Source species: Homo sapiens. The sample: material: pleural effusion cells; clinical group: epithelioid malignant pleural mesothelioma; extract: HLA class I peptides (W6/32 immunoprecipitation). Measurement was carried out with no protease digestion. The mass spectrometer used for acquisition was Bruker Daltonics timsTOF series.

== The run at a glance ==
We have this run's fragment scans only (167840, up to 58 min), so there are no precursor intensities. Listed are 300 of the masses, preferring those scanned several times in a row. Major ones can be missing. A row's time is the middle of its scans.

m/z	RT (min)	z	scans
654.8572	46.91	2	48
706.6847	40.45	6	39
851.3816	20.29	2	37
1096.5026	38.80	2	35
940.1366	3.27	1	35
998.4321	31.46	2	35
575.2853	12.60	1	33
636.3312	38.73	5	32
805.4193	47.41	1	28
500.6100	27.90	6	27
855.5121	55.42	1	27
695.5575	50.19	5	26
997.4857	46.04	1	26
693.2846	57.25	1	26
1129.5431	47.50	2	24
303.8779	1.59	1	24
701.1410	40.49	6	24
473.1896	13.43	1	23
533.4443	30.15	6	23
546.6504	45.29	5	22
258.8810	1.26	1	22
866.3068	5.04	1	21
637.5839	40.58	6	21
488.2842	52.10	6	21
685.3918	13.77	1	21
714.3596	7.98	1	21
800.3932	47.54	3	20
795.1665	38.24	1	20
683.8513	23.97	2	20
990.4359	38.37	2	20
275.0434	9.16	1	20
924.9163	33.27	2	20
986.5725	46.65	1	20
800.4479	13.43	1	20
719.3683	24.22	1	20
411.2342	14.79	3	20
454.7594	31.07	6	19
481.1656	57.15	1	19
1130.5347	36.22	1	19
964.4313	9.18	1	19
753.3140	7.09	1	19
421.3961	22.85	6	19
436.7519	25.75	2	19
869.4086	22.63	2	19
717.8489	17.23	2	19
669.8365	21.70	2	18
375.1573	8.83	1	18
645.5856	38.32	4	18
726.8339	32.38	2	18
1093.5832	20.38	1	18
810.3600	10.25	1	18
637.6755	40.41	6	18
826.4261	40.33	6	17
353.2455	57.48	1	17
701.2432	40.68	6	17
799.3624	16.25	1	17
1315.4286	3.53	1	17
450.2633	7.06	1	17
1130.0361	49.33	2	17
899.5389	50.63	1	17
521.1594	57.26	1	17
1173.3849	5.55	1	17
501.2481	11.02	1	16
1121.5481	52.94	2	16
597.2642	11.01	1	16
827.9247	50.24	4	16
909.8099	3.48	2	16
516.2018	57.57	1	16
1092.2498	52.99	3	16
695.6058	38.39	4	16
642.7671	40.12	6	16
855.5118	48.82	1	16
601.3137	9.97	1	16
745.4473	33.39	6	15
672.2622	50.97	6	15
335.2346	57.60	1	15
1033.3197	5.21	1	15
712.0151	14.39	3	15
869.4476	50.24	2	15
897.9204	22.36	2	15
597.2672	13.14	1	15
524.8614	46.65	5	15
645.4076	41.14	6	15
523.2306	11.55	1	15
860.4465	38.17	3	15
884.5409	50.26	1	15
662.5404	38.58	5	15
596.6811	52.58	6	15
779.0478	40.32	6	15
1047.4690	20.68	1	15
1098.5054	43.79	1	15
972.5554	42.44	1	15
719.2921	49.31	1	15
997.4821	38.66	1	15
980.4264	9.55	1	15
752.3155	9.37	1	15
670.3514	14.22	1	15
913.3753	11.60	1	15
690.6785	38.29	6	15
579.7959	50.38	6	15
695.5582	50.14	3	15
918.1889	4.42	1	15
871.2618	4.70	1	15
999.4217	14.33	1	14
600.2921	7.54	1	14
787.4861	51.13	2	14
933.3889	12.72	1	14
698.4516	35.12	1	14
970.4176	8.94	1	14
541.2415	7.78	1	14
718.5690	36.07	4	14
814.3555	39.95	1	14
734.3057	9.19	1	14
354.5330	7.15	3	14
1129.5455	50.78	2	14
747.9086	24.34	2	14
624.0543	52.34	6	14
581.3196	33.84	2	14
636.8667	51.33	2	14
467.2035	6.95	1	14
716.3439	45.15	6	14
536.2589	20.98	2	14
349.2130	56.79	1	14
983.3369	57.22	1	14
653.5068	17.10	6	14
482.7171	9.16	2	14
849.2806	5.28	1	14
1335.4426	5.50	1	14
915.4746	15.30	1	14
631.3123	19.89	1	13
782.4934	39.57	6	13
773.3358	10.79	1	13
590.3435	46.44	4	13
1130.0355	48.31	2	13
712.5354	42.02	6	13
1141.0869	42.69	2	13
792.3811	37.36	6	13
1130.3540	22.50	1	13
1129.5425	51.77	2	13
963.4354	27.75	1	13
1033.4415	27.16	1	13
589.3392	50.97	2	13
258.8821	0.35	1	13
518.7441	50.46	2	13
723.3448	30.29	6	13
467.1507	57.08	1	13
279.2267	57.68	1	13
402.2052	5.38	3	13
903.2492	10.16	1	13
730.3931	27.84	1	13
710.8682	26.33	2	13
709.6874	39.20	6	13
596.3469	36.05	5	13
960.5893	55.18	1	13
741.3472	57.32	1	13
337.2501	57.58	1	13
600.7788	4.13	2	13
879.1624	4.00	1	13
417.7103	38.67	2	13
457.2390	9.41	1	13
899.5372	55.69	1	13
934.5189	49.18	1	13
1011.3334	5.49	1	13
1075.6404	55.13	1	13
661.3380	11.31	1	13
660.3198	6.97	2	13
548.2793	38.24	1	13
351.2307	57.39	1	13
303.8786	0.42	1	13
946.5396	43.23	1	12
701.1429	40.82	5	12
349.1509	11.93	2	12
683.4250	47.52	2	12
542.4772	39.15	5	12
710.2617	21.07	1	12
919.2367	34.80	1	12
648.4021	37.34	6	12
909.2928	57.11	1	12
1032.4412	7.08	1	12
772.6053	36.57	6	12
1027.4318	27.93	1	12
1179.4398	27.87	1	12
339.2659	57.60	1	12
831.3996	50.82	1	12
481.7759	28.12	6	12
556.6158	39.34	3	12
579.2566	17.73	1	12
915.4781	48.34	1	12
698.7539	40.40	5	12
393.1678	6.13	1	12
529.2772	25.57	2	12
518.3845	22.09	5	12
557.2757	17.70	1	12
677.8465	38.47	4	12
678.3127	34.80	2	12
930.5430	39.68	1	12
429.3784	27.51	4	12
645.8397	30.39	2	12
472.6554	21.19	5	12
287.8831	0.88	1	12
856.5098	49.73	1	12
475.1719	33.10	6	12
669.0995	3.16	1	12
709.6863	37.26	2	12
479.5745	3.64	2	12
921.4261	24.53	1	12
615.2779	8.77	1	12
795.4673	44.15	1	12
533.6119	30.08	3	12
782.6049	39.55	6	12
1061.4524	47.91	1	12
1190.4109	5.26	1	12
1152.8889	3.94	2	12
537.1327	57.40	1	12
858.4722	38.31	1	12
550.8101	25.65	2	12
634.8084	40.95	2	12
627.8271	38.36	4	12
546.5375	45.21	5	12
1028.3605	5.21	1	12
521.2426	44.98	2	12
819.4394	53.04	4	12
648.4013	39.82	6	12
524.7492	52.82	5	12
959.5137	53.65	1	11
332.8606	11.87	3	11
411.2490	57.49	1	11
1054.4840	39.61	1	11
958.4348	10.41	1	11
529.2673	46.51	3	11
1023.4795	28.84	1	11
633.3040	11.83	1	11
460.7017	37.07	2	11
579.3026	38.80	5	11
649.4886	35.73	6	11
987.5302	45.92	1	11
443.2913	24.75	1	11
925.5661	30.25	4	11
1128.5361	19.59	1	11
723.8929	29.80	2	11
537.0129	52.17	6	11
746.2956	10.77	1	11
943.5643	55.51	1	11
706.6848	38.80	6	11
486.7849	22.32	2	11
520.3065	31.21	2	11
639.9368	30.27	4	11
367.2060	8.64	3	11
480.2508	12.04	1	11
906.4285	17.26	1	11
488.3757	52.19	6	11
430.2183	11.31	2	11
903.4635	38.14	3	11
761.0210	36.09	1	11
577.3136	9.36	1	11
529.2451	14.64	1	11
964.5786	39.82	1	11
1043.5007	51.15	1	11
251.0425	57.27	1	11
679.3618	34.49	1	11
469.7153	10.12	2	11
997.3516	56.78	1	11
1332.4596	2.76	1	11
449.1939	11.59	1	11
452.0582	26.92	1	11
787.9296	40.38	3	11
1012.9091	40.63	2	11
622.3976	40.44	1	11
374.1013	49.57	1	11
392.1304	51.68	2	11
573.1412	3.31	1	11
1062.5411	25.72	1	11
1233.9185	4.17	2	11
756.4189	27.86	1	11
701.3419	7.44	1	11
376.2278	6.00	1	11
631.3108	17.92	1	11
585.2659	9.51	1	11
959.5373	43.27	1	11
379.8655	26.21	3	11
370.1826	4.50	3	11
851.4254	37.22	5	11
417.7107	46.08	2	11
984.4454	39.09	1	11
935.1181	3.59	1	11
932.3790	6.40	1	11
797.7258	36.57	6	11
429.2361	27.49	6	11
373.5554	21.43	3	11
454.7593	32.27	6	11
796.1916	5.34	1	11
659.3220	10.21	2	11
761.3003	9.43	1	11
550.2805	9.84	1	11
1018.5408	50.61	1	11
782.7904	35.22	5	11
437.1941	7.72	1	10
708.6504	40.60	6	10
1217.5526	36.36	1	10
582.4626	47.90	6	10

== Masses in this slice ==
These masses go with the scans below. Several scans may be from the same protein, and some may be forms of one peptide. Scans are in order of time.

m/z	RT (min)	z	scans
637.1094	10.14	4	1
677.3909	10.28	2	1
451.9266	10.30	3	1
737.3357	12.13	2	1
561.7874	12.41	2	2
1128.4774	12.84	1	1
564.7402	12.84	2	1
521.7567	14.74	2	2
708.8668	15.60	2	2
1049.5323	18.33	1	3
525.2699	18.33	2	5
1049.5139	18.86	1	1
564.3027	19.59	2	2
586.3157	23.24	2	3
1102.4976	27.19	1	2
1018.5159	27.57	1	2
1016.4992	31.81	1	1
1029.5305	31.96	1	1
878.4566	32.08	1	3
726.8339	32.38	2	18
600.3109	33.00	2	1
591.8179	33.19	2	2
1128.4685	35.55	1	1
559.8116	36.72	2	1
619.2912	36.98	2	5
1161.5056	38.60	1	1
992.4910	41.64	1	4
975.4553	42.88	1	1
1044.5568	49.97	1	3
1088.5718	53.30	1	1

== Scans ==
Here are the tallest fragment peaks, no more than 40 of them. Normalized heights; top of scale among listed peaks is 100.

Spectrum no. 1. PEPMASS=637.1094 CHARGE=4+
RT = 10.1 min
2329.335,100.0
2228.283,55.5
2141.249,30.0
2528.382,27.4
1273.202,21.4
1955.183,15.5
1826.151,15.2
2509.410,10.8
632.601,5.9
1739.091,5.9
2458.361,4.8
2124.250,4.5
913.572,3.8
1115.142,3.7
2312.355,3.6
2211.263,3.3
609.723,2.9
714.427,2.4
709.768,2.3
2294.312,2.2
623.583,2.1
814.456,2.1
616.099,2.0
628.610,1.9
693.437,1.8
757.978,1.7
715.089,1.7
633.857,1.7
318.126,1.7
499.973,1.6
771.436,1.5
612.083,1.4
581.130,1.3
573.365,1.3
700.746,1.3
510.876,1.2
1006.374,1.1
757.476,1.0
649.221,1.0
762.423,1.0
Ions assigned: y11^2 at 693.437, y12^2 at 757.476, y14 at 1739.091, y15 at 1826.151, y15^2 at 913.572, y16 at 1955.183, y18 at 2228.283, y19 at 2329.335, y20 at 2458.361, b3 at 318.126, b18 at 2141.249, b18^3 at 714.427, y18-17 at 2211.263, y19-17 at 2312.355, b18-17 at 2124.250, p-18^4 at 632.601, p^2 at 1273.202, y12^2+i at 757.978
Shortlist:
1. SETSWESPKQIKKKKKARRET 90%
Source protein: Protein LYRIC (MTDH, Q86UE4)

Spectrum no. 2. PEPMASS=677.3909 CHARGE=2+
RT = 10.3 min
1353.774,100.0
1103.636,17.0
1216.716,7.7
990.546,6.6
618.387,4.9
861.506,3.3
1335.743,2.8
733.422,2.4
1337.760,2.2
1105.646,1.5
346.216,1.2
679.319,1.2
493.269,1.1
Ions assigned: y5 at 618.387, y6 at 733.422, y7 at 861.506, y8 at 990.546, y9 at 1103.636, y10 at 1216.716, b4 at 493.269, b3-18 at 346.216, p at 1353.774
Shortlist:
1. HIIEKDKITTR 99%
Source protein: Proteasome subunit beta type-3 (PSMB3, P49720)

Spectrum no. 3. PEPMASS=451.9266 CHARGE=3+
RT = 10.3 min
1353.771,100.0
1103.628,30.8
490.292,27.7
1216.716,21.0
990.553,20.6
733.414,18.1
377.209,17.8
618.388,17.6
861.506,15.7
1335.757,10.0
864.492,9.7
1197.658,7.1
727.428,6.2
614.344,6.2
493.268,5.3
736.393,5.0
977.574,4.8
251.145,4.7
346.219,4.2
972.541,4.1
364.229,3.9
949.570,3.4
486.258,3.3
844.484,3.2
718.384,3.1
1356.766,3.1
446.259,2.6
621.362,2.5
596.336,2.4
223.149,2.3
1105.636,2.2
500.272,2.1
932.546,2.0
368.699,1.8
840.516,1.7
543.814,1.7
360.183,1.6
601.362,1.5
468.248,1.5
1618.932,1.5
Same neutral mass as scan 2, in a different charge state and at about the same time. The peaks in common include scan 2's b4, y5, y6, y7, y8, y9 and y10.
Ions assigned: y3 at 377.209, y4 at 490.292, y5 at 618.388, y6 at 733.414, y7 at 861.506, y8 at 990.553, y9 at 1103.628, y10 at 1216.716, b2 at 251.145, b3 at 364.229, b4 at 493.268, b5 at 621.362, b6 at 736.393, b6^2 at 368.699, b7 at 864.492, b8 at 977.574, y3-17 at 360.183, y5-17 at 601.362, y7-17 at 844.484, y8-18 at 972.541, y9-17^2 at 543.814, b3-18 at 346.219, b6-18 at 718.384, a2 at 223.149, a8 at 949.570, p-17^3 at 446.259, p at 1353.771, internal-IEKD at 486.258
Shortlist:
1. HIIEKDKITTR 99%
Source protein: Proteasome subunit beta type-3 (PSMB3, P49720)

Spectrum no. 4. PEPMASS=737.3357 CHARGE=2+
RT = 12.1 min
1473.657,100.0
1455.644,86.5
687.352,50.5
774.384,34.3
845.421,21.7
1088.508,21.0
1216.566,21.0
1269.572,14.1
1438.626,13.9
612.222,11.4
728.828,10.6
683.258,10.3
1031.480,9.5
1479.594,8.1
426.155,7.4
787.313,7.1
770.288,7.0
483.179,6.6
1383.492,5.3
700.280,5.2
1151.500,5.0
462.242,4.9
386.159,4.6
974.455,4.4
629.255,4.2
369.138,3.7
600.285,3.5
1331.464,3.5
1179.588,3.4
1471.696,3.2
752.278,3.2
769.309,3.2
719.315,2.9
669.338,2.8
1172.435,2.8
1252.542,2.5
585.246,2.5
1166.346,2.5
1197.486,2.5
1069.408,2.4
Ions assigned: y3 at 462.242, y5 at 687.352, y6 at 774.384, y7 at 845.421, y8 at 974.455, y9 at 1031.480, y10 at 1088.508, y11 at 1216.566, b3 at 386.159, b6 at 629.255, b7 at 700.280, b8 at 787.313, b12 at 1269.572, y5-18 at 669.338, b3-17 at 369.138, b4-17 at 426.155, b5-17 at 483.179, b6-17 at 612.222, b7-17 at 683.258, b8-18 at 769.309, b8-17 at 770.288, b11-17 at 1151.500, b12-17 at 1252.542, p-17^2 at 728.828, p at 1473.657
Shortlist:
1. QEQGGEASPQRTW 99%
Source protein: Drebrin-like protein (DBNL, Q9UJU6)

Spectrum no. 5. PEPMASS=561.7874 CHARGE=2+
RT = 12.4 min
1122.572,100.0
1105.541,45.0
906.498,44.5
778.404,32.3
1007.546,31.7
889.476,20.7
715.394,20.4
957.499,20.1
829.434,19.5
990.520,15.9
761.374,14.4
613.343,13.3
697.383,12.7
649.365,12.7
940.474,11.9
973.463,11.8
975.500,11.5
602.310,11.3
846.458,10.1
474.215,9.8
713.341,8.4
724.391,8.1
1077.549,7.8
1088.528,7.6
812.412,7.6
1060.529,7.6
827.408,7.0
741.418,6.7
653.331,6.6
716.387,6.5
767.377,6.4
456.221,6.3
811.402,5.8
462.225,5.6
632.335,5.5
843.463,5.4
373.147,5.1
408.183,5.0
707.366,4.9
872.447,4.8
Ions assigned: y3 at 408.183, y5 at 649.365, y6 at 778.404, y7 at 906.498, y8 at 1007.546, b4 at 474.215, b5 at 602.310, b6 at 715.394, b7 at 829.434, b8 at 957.499, y5-17 at 632.335, y6-17 at 761.374, y7-17 at 889.476, y8-17 at 990.520, b6-18 at 697.383, b7-17 at 812.412, b8-17 at 940.474, p at 1122.572, b6+i at 716.387
Shortlist:
1. DTKEKINQF 99%
Source protein: Intraflagellar transport protein 74 homolog (IFT74, Q96LB3)

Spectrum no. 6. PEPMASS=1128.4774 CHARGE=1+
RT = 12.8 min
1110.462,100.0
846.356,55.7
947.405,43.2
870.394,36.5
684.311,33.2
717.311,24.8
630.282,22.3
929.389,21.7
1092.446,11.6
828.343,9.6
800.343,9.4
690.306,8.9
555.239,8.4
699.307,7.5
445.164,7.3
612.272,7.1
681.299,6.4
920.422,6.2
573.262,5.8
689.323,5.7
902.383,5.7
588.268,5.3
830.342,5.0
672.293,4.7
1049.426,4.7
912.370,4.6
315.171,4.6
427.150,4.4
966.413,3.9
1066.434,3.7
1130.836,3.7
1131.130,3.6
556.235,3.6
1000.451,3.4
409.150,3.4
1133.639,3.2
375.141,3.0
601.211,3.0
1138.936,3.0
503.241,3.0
Ions assigned: y6 at 684.311, y7 at 870.394, b3 at 445.164, b4 at 573.262, b5 at 630.282, b6 at 717.311, b7 at 846.356, b8 at 947.405, b5-18 at 612.272, b6-18 at 699.307, b7-18 at 828.343, b8-18 at 929.389, a6 at 689.323, p-18 at 1110.462
Shortlist:
1. EEWKGSETY 99%
Source protein: Cip1-interacting zinc finger protein (CIZ1, Q9ULV3)

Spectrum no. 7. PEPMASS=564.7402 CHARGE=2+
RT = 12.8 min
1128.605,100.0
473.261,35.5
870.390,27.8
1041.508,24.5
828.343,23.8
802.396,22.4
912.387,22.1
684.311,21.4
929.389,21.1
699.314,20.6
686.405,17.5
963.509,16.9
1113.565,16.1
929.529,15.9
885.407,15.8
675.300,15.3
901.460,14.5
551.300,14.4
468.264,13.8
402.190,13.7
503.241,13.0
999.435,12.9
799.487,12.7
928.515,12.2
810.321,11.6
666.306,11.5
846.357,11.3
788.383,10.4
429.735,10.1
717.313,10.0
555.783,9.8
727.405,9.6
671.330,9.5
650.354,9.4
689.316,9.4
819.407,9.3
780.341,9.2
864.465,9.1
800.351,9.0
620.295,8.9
Same neutral mass as scan 6, at another charge and at about the same time. The peaks in common include that scan's b6, b7, y6 and y7.
Ions assigned: y6 at 684.311, y7 at 870.390, y8 at 999.435, b6 at 717.313, b7 at 846.357, y6-18 at 666.306, b6-18 at 699.314, b7-18 at 828.343, b8-18 at 929.389, a6 at 689.316, internal-KGSE at 402.190
Shortlist:
1. EEWKGSETY 99%
Source protein: Cip1-interacting zinc finger protein (CIZ1, Q9ULV3)

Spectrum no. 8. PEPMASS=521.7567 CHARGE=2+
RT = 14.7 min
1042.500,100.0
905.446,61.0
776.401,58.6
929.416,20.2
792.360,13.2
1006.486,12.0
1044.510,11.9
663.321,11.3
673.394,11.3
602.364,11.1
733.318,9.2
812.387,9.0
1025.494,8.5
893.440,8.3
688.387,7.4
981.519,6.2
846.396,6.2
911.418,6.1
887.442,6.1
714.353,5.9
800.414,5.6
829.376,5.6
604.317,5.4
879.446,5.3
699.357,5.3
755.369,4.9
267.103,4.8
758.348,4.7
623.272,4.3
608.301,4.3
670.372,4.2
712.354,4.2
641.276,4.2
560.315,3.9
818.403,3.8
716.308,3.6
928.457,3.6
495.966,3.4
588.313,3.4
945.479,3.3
Ions assigned: y5 at 602.364, y6 at 673.394, y7 at 776.401, y8 at 905.446, b2 at 267.103, b6 at 641.276, b8 at 911.418, y8-18 at 887.442, b6-18 at 623.272, b8-18 at 893.440, p at 1042.500
Shortlist:
1. HECASINRI 99%
Source protein: Serine/threonine-protein phosphatase PP1-alpha catalytic subunit (PPP1CA, P62136) (or a close relative)

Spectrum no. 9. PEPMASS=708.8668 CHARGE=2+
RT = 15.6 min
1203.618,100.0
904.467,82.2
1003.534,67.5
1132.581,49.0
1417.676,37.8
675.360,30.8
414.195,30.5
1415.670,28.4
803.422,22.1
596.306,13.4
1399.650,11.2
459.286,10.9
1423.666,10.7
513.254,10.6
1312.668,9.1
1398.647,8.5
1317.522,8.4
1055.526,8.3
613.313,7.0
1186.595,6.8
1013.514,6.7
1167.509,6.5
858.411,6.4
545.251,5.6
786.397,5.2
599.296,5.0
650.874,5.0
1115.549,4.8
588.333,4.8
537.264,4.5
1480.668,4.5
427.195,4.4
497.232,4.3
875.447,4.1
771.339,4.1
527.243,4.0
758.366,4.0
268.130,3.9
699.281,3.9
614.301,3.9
Ions assigned: y4 at 459.286, y5 at 588.333, y6 at 675.360, y7 at 803.422, y8 at 904.467, y9 at 1003.534, y10 at 1132.581, y11 at 1203.618, b4 at 414.195, b5 at 513.254, b6 at 614.301, y7-17 at 786.397, y10-17 at 1115.549, y11-17 at 1186.595, b3-17 at 268.130, b6-18 at 596.306
Shortlist:
1. NVAEVTQSEIAQK 99%
Source protein: Alpha-parvin (PARVA, Q9NVD7)

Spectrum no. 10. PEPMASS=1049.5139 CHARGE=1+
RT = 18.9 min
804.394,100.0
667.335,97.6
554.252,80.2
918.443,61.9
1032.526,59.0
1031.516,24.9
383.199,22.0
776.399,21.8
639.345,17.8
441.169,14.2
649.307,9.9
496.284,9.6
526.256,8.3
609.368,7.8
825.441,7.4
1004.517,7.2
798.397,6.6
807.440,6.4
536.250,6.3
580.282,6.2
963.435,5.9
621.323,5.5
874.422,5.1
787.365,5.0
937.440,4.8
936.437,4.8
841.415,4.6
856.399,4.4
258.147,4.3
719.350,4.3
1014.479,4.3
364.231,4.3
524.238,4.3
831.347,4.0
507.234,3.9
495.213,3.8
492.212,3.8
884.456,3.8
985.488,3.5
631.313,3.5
Ions assigned: y3 at 383.199, y4 at 496.284, y5 at 609.368, y7 at 825.441, b4 at 441.169, b5 at 554.252, b6 at 667.335, b7 at 804.394, b8 at 918.443, a5 at 526.256, a6 at 639.345, a7 at 776.399, p-18 at 1031.516, internal-LIH at 364.231
Shortlist:
1. SHSELIHNL 90%
Source protein: Protein-L-isoaspartate(D-aspartate) O-methyltransferase (PCMT1, P22061)

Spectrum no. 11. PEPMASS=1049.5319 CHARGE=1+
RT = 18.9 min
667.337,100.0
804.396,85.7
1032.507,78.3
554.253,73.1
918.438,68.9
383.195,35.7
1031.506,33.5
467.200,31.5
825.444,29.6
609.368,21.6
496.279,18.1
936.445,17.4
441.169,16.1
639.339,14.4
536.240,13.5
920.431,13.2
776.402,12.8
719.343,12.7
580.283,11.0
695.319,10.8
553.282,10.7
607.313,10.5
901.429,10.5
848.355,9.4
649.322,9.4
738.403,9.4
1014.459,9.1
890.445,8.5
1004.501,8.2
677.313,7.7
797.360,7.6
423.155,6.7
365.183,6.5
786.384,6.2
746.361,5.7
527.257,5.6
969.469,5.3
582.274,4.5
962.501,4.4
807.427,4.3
The same precursor as scan 10 and at about the same time. Shared peaks include that scan's b4, b5, b6, b7, b8, y4, y5 and y7.
Ions assigned: y4 at 496.279, y5 at 609.368, y6 at 738.403, y7 at 825.444, y8 at 962.501, b4 at 441.169, b5 at 554.253, b6 at 667.337, b7 at 804.396, b8 at 918.438, y7-18 at 807.427, b4-18 at 423.155, b5-18 at 536.240, b6-18 at 649.322, b7-18 at 786.384, a6 at 639.339, a7 at 776.402, a8 at 890.445, p-17 at 1032.507
Shortlist:
1. SHSELIHNL 99%
Source protein: Protein-L-isoaspartate(D-aspartate) O-methyltransferase (PCMT1, P22061)

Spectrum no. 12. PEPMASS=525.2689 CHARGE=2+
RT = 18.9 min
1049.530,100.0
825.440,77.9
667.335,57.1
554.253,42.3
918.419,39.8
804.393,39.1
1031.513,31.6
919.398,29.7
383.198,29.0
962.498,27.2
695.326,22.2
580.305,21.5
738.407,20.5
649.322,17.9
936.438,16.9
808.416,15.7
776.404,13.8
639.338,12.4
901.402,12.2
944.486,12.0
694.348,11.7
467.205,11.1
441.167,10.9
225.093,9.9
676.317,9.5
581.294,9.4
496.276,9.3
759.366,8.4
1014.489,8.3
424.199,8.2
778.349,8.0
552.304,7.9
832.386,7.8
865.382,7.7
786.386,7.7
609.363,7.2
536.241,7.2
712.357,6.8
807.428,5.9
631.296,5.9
Same neutral mass as scan 11, in a different charge state and at about the same time. Recurring here: scan 11's b6, b7, b8, y4, y5, y6, y7 and y8.
Ions assigned: y3 at 383.198, y4 at 496.276, y5 at 609.363, y6 at 738.407, y7 at 825.440, y8 at 962.498, b2 at 225.093, b4 at 441.167, b5 at 554.253, b6 at 667.335, b7 at 804.393, b8 at 918.419, y7-18 at 807.428, y7-17 at 808.416, y8-18 at 944.486, b5-18 at 536.241, b6-18 at 649.322, b7-18 at 786.386, b8-17 at 901.402, a6 at 639.338, a7 at 776.404, p at 1049.530
Shortlist:
1. SHSELIHNL 99%
Source protein: Protein-L-isoaspartate(D-aspartate) O-methyltransferase (PCMT1, P22061)

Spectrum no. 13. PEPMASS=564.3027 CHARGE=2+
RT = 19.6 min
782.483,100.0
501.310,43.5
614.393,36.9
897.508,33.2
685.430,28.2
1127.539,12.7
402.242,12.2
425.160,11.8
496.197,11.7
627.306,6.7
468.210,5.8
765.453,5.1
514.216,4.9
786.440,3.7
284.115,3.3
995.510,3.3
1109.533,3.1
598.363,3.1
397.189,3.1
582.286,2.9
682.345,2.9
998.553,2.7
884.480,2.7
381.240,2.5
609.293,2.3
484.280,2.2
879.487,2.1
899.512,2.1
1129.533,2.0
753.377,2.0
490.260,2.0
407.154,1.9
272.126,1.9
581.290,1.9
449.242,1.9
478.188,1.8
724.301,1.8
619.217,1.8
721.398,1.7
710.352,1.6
Ions assigned: y3 at 402.242, y4 at 501.310, y5 at 614.393, y6 at 685.430, y7 at 782.483, y8 at 897.508, y9 at 998.553, y4-17 at 484.280, y7-17 at 765.453, b4-18 at 425.160, b5-18 at 496.197, internal-PAIV at 381.240
Shortlist:
1. ETDPAIVINR 99%
Source protein: Phosphopantothenate--cysteine ligase (PPCS, Q9HAB8)

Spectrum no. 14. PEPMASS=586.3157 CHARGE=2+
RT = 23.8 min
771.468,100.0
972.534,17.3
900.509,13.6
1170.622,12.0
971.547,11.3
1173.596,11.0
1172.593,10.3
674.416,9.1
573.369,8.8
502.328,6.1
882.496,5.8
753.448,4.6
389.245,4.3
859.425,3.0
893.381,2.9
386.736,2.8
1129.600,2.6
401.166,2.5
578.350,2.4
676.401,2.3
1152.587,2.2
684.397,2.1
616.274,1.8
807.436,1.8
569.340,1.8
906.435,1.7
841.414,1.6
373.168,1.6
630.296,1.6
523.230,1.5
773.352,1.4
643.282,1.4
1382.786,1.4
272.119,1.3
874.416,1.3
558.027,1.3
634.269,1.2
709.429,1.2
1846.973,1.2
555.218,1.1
Ions assigned: y3 at 389.245, y4 at 502.328, y5 at 573.369, y6 at 674.416, y7 at 771.468, y8 at 900.509, y9 at 971.547, b3 at 272.119, b4 at 401.166, y8-18 at 882.496, a4 at 373.168
Shortlist:
1. EAAEPTALLTR 99%
Source protein: Oxysterols receptor LXR-alpha (NR1H3, Q13133)

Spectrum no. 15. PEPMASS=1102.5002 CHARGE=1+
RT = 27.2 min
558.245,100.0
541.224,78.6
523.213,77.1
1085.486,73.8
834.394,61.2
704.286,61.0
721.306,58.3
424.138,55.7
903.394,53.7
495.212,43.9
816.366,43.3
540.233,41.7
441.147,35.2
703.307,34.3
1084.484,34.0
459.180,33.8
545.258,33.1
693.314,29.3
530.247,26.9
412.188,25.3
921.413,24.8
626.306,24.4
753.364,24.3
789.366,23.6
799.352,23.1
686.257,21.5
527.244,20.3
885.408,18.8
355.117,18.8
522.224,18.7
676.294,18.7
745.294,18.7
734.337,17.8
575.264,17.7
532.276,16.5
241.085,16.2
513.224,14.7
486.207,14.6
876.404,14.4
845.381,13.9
Ions assigned: y4 at 545.258, y7 at 845.381, b4 at 459.180, b5 at 558.245, b6 at 721.306, b7 at 834.394, b8 at 921.413, y4-18 at 527.244, y5-18 at 626.306, b5-18 at 540.233, b5-17 at 541.224, b6-18 at 703.307, b6-17 at 704.286, b7-18 at 816.366, b8-18 at 903.394, a5 at 530.247, a6 at 693.314, p-18 at 1084.484, p-17 at 1085.486
Shortlist:
1. QENSVYLSY 99%
Source protein: Intraflagellar transport protein 74 homolog (IFT74, Q96LB3)

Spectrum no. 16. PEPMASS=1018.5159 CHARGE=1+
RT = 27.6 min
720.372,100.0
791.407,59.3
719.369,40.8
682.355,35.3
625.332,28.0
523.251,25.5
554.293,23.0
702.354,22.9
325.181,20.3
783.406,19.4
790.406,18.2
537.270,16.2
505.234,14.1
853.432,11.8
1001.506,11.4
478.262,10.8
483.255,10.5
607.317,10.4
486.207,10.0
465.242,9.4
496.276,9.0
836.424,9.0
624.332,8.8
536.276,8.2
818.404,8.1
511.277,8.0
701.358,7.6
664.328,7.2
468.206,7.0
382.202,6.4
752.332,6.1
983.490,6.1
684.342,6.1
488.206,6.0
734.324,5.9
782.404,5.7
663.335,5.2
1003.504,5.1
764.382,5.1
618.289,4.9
Ions assigned: y4 at 465.242, y5 at 536.276, y6 at 607.317, b5 at 483.255, b6 at 554.293, b8 at 782.404, b9 at 853.432, b6-17 at 537.270, b8-18 at 764.382, b9-17 at 836.424, p-17 at 1001.506
Shortlist:
1. QSPVAAVEAF 90%
Source protein: Kelch domain-containing protein 8B (KLHDC8B, Q8IXV7)
Another precursor seems to contribute: EVAPVQGTAF, charge 1, m/z 1018.52; its peaks: b5 at 496.276, y5 at 523.251, b6 at 624.332, y7 at 719.369, y8 at 790.406

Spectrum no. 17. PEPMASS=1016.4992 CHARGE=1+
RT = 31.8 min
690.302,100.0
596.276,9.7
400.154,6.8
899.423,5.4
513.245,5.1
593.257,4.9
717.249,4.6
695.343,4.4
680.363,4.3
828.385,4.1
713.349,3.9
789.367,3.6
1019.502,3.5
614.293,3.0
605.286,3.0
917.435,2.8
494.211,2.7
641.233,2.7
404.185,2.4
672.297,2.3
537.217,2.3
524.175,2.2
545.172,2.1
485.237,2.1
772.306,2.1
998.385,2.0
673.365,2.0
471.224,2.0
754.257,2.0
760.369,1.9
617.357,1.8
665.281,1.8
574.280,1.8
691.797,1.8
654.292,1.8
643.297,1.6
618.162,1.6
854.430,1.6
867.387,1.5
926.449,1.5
Ions assigned: y6 at 617.357, b3 at 400.154, b4 at 513.245, b5 at 614.293, b6 at 713.349, b7 at 828.385, b8 at 899.423, b5-18 at 596.276, b6-18 at 695.343
Shortlist:
1. DHFITVDAV 99%
Source protein: Cip1-interacting zinc finger protein (CIZ1, Q9ULV3)

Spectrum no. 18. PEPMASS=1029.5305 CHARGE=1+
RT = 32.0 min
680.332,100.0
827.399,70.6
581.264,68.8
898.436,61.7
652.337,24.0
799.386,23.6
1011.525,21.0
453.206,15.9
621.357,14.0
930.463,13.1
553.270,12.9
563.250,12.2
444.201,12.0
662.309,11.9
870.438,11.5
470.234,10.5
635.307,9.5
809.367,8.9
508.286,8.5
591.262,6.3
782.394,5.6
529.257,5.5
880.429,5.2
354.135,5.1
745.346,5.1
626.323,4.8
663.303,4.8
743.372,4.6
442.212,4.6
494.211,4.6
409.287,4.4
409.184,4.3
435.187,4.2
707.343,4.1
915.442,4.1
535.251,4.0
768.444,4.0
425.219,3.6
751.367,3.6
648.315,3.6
Ions assigned: y8 at 930.463, b4 at 453.206, b5 at 581.264, b6 at 680.332, b7 at 827.399, b8 at 898.436, b5-18 at 563.250, b6-17 at 663.303, b8-18 at 880.429, a5 at 553.270, a6 at 652.337, a8 at 870.438, p-18 at 1011.525, internal-HSE at 354.135, internal-SEQV at 444.201
Shortlist:
1. VHSEQVFAL 99%
Source protein: Oxysterols receptor LXR-alpha (NR1H3, Q13133) (or a close relative)

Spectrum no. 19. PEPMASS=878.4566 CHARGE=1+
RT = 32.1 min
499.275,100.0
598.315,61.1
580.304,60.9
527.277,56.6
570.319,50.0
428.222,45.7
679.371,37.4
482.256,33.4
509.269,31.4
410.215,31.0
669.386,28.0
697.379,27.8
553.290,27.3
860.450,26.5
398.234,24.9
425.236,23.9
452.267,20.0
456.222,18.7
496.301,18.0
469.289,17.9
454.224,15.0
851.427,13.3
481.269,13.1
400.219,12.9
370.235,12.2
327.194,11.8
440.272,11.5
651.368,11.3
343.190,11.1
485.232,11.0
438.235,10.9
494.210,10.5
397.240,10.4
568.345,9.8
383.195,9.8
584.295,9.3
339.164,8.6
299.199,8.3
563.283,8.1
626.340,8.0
Ions assigned: b5 at 428.222, b6 at 527.277, b7 at 598.315, b8 at 697.379, b5-18 at 410.215, b6-18 at 509.269, b7-18 at 580.304, b8-18 at 679.371, a5 at 400.219, a7 at 570.319, a8 at 669.386, p-18 at 860.450
Shortlist:
1. AEGLGVAVY 60%
2. ALNEVGIY 40%
More than one sequence is compatible with the scan.
Source protein: Major facilitator superfamily domain-containing protein 12 (MFSD12, Q6NUT3), if the peptide is right

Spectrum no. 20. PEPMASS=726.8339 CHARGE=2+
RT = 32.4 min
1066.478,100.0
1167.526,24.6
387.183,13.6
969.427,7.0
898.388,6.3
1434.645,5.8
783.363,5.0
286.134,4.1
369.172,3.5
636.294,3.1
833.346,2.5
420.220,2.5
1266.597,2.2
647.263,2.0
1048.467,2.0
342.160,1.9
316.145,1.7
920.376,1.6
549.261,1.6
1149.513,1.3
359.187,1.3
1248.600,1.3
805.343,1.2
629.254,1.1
Ions assigned: y10 at 969.427, y11 at 1066.478, y12 at 1167.526, b4 at 387.183, y11-18 at 1048.467, y12-18 at 1149.513, b4-18 at 369.172, b10-18 at 898.388, a4 at 359.187
Shortlist:
1. SPTTPNSGSSGSFNL 25%
2. WAWPEVEAPEAPA 20%
More than one sequence is compatible with the scan.

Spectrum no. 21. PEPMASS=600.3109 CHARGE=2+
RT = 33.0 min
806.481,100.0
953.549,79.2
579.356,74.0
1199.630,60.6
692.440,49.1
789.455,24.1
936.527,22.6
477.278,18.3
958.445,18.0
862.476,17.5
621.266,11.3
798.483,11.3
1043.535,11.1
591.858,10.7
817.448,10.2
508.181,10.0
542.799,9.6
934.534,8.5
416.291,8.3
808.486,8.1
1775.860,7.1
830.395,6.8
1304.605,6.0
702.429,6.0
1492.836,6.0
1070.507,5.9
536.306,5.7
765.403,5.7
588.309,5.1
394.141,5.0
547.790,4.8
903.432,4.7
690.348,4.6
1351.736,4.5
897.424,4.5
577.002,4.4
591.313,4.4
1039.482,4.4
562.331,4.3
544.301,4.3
Ions assigned: y3 at 416.291, y4 at 579.356, y5 at 692.440, y6 at 806.481, y7 at 953.549, y7^2 at 477.278, y8^2 at 542.799, b3 at 394.141, b4 at 508.181, b5 at 621.266, y4-17 at 562.331, y6-17 at 789.455, y7-17 at 936.527, p at 1199.630
Shortlist:
1. DMFNIYIKR 99%
Source protein: Pre-mRNA-splicing factor SYF1 (XAB2, Q9HCS7)

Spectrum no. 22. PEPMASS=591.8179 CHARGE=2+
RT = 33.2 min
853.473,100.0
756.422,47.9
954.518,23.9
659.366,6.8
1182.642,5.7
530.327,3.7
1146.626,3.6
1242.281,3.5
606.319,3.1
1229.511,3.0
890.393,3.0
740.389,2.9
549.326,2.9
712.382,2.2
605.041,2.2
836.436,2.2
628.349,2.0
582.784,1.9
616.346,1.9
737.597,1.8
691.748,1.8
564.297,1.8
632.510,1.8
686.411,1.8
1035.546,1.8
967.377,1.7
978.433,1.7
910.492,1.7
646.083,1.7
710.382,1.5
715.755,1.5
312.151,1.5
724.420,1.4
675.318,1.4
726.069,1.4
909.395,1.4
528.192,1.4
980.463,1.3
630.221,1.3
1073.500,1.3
Ions assigned: y4 at 530.327, y5 at 659.366, y6 at 756.422, y7 at 853.473, y8 at 954.518, b3-18 at 312.151, p at 1182.642
Shortlist:
1. EVTPPEELRL 99%
Source protein: Meiotic recombination protein REC8 homolog (REC8, O95072)

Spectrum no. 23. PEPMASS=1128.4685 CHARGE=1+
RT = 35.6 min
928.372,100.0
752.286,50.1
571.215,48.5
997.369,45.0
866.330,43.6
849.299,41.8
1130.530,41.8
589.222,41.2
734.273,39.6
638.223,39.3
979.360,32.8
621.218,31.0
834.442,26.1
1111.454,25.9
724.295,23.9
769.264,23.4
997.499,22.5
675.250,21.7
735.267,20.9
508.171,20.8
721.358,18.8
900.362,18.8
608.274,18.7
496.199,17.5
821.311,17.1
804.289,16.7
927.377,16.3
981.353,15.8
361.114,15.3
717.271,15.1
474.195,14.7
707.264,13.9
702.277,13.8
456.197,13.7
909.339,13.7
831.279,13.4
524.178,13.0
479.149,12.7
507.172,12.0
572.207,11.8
Ions assigned: y7 at 900.362, b4 at 474.195, b5 at 589.222, b6 at 752.286, b7 at 866.330, b8 at 997.369, b4-18 at 456.197, b5-18 at 571.215, b5-17 at 572.207, b6-18 at 734.273, b6-17 at 735.267, b7-17 at 849.299, b8-18 at 979.360, a6 at 724.295, p-17 at 1111.454, internal-MND at 361.114, internal-NDYN at 507.172, internal-MNDY at 524.178
Shortlist:
1. EVMNDYNML 99%
Source protein: Intraflagellar transport protein 74 homolog (IFT74, Q96LB3)

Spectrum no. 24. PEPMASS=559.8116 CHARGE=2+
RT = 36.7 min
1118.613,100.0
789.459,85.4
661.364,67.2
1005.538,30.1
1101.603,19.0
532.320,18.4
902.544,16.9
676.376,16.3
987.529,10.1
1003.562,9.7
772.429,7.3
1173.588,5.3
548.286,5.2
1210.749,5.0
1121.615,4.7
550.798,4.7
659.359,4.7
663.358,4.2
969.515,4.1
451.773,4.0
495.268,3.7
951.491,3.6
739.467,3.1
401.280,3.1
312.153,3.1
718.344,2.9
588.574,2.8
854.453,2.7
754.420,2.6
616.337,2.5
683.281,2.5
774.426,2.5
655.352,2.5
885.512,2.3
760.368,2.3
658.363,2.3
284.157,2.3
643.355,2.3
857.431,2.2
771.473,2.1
Ions assigned: y3 at 401.280, y4 at 532.320, y5 at 661.364, y6 at 789.459, y7 at 902.544, y7^2 at 451.773, y8 at 1003.562, b6 at 718.344, b8 at 987.529, y5-18 at 643.355, y6-17 at 772.429, y7-17 at 885.512, b3-18 at 312.153, b8-18 at 969.515, p-18^2 at 550.798, p at 1118.613
Shortlist:
1. DTIKEMLRI 99%
Source protein: Pre-mRNA-splicing factor SYF1 (XAB2, Q9HCS7)

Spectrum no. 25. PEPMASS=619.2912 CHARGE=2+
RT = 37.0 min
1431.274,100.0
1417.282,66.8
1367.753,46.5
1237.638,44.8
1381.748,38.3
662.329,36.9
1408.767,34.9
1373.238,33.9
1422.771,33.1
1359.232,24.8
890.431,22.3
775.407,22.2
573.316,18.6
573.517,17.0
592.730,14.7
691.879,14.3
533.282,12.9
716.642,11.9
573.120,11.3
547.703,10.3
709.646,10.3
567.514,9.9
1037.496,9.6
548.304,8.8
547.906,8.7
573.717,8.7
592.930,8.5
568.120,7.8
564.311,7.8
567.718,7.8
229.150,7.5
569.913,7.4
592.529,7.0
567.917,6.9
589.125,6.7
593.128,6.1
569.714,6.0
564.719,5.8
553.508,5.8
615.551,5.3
Ions assigned: y4 at 533.282, y5 at 662.329, y6 at 775.407, y7 at 890.431, y8 at 1037.496
Shortlist:
1. EAFDLEARTW 90%
Source protein: Kelch domain-containing protein 8B (KLHDC8B, Q8IXV7)

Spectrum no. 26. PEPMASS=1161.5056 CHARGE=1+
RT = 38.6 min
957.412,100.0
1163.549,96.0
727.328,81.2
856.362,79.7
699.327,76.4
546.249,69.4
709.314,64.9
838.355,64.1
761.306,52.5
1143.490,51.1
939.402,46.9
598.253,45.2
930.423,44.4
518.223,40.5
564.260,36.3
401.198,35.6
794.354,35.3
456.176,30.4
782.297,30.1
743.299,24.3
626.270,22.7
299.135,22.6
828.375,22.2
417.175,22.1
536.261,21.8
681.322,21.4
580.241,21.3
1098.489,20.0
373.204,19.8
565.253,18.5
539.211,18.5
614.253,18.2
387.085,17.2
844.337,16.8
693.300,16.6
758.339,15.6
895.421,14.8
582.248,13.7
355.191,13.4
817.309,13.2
Ions assigned: y4 at 598.253, y5 at 761.306, b4 at 401.198, b5 at 564.260, b6 at 727.328, b7 at 856.362, b8 at 957.412, y3-18 at 417.175, y4-18 at 580.241, y5-18 at 743.299, b5-18 at 546.249, b6-18 at 709.314, b7-18 at 838.355, b8-18 at 939.402, a4 at 373.204, a5 at 536.261, a6 at 699.327, a7 at 828.375, p-18 at 1143.490, internal-YYE at 456.176
Shortlist:
1. ETGIYYETW 99%
Source protein: Bis(monoacylglycero)phosphate synthase CLN5 (CLN5, O75503)

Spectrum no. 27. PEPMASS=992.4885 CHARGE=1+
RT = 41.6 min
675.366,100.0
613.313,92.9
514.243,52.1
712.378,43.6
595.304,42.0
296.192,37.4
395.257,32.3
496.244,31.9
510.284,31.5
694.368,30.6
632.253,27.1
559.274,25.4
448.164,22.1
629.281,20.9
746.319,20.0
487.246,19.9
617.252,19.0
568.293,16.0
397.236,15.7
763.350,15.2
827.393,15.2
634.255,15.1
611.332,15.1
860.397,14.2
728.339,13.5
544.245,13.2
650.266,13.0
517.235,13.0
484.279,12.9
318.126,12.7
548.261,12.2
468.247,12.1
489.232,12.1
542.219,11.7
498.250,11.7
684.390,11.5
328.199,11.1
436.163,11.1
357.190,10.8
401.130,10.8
Ions assigned: y6 at 675.366, b3 at 318.126, b5 at 514.243, b6 at 613.313, b7 at 712.378, b8 at 827.393, b6-18 at 595.304, b7-18 at 694.368, a7 at 684.390, internal-PVV at 296.192, internal-PVVV at 395.257, internal-TPVV at 397.236, internal-PVVVD at 510.284
Shortlist:
1. SETPVVVDF 99%
Source protein: Thioredoxin, mitochondrial (TXN2, Q99757)

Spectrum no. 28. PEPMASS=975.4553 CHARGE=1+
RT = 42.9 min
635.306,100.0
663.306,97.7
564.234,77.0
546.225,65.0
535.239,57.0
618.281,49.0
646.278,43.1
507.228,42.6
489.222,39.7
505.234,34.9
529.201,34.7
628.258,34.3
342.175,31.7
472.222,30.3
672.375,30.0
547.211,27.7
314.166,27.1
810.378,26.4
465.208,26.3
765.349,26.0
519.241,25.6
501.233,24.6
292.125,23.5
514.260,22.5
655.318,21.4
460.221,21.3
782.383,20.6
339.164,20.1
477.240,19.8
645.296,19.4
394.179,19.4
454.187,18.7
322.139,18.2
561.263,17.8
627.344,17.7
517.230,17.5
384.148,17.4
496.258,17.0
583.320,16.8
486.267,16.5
Ions assigned: b3 at 322.139, b5 at 507.228, b6 at 564.234, b7 at 663.306, b8 at 810.378, b6-18 at 546.225, b6-17 at 547.211, b7-18 at 645.296, b7-17 at 646.278, a7 at 635.306, a8 at 782.383, internal-QGGV at 342.175
Shortlist:
1. SAYQGGVFF 99%
Source protein: Ubiquitin-conjugating enzyme E2 D1 (UBE2D1, P51668)

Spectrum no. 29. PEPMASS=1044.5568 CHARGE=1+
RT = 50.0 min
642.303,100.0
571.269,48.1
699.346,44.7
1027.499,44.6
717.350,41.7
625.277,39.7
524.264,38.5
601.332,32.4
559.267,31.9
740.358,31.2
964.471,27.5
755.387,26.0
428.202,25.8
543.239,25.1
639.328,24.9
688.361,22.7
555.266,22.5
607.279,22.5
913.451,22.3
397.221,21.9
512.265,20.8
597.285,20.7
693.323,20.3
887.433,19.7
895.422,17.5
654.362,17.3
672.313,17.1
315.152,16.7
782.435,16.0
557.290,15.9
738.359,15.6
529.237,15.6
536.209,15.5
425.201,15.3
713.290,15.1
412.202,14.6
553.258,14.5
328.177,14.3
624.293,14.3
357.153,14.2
Ions assigned: b3 at 328.177, b5 at 571.269, b6 at 642.303, b7 at 755.387, b9 at 913.451, y7-18 at 699.346, b5-18 at 553.258, b6-18 at 624.293, b6-17 at 625.277, b7-17 at 738.359, b9-18 at 895.422, p-17 at 1027.499
Shortlist:
1. DVLNEAIGTL 99%
Source protein: Amyloid-beta A4 precursor protein-binding family B member 3 (APBB3, O95704)

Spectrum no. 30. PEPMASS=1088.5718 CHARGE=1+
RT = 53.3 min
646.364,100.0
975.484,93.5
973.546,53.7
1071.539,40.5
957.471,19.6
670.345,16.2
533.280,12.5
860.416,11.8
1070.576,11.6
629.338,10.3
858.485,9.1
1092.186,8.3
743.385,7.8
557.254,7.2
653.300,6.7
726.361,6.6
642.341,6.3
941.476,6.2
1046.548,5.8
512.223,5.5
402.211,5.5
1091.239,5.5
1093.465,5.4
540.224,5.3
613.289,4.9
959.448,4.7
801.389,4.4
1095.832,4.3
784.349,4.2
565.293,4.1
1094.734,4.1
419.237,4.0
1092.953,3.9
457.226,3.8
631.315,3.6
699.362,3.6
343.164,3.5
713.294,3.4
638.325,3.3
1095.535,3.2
Ions assigned: y3 at 419.237, y5 at 646.364, y8 at 973.546, b5 at 557.254, b6 at 670.345, b7 at 801.389, b8 at 957.471, y5-17 at 629.338, y6-18 at 743.385, b5-17 at 540.224, b6-17 at 653.300, b7-17 at 784.349, a6 at 642.341, p-18 at 1070.576, p-17 at 1071.539, internal-IDN at 343.164
Shortlist:
1. DVIDNIMRL 99%
Source protein: Transcription factor EB (TFEB, P19484)

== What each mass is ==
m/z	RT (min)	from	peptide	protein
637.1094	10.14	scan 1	SETSWESPKQIKKKKKARRET	MTDH
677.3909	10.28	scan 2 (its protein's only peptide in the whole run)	HIIEKDKITTR	PSMB3 (rests on one peptide)
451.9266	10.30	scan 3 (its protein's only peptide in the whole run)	HIIEKDKITTR	PSMB3 (rests on one peptide)
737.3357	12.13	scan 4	QEQGGEASPQRTW	DBNL
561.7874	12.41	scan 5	DTKEKINQF	IFT74
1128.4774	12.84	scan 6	EEWKGSETY	CIZ1
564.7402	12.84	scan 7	EEWKGSETY	CIZ1
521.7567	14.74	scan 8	HECASINRI	PPP1CA (or a close relative)
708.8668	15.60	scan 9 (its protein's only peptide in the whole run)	NVAEVTQSEIAQK	PARVA (rests on one peptide)
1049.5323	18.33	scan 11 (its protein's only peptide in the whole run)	SHSELIHNL	PCMT1 (rests on one peptide)
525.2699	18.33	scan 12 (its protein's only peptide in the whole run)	SHSELIHNL	PCMT1 (rests on one peptide)
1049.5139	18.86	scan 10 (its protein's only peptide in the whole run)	SHSELIHNL	PCMT1 (rests on one peptide)
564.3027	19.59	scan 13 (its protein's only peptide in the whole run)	ETDPAIVINR	PPCS (rests on one peptide)
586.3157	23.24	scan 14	EAAEPTALLTR	NR1H3
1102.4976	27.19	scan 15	QENSVYLSY	IFT74
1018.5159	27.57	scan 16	QSPVAAVEAF	KLHDC8B
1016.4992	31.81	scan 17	DHFITVDAV	CIZ1
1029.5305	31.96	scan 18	VHSEQVFAL	NR1H3 (or a close relative)
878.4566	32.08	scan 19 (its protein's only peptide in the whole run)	AEGLGVAVY (uncertain)	MFSD12, if the peptide is right (rests on one peptide)
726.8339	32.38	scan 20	SPTTPNSGSSGSFNL (only a guess)	-
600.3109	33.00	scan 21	DMFNIYIKR	XAB2
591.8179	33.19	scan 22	EVTPPEELRL	REC8
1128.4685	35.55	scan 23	EVMNDYNML	IFT74
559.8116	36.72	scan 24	DTIKEMLRI	XAB2
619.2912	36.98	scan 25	EAFDLEARTW	KLHDC8B
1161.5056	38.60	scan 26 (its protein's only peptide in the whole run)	ETGIYYETW	CLN5 (rests on one peptide)
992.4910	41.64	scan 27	SETPVVVDF	TXN2
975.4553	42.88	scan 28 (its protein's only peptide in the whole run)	SAYQGGVFF	UBE2D1 (rests on one peptide)
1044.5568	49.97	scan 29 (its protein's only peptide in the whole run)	DVLNEAIGTL	APBB3 (rests on one peptide)
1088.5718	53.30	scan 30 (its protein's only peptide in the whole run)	DVIDNIMRL	TFEB (rests on one peptide)

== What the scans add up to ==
- Scans 5, 15 and 23: 3 peptides of Intraflagellar transport protein 74 homolog (IFT74, Q96LB3). These scans cover residues 124-132, 168-176 and 328-336 of its 600 residues.
- Scans 6, 7 and 17: 2 peptides of Cip1-interacting zinc finger protein (CIZ1, Q9ULV3). These scans cover residues 729-737 and 774-782 of its 898 residues.
- Scans 14 and 18: 2 peptides of Oxysterols receptor LXR-alpha (NR1H3, Q13133). These scans cover residues 59-69 and 420-428 of its 447 residues. 1 of the peptides could also come from a close relative.
- Scans 16 and 25: 2 peptides of Kelch domain-containing protein 8B (KLHDC8B, Q8IXV7). These scans cover residues 91-100 and 193-202 of its 354 residues.
- Scans 21 and 24: 2 peptides of Pre-mRNA-splicing factor SYF1 (XAB2, Q9HCS7). These scans cover residues 630-638 and 718-726 of its 855 residues.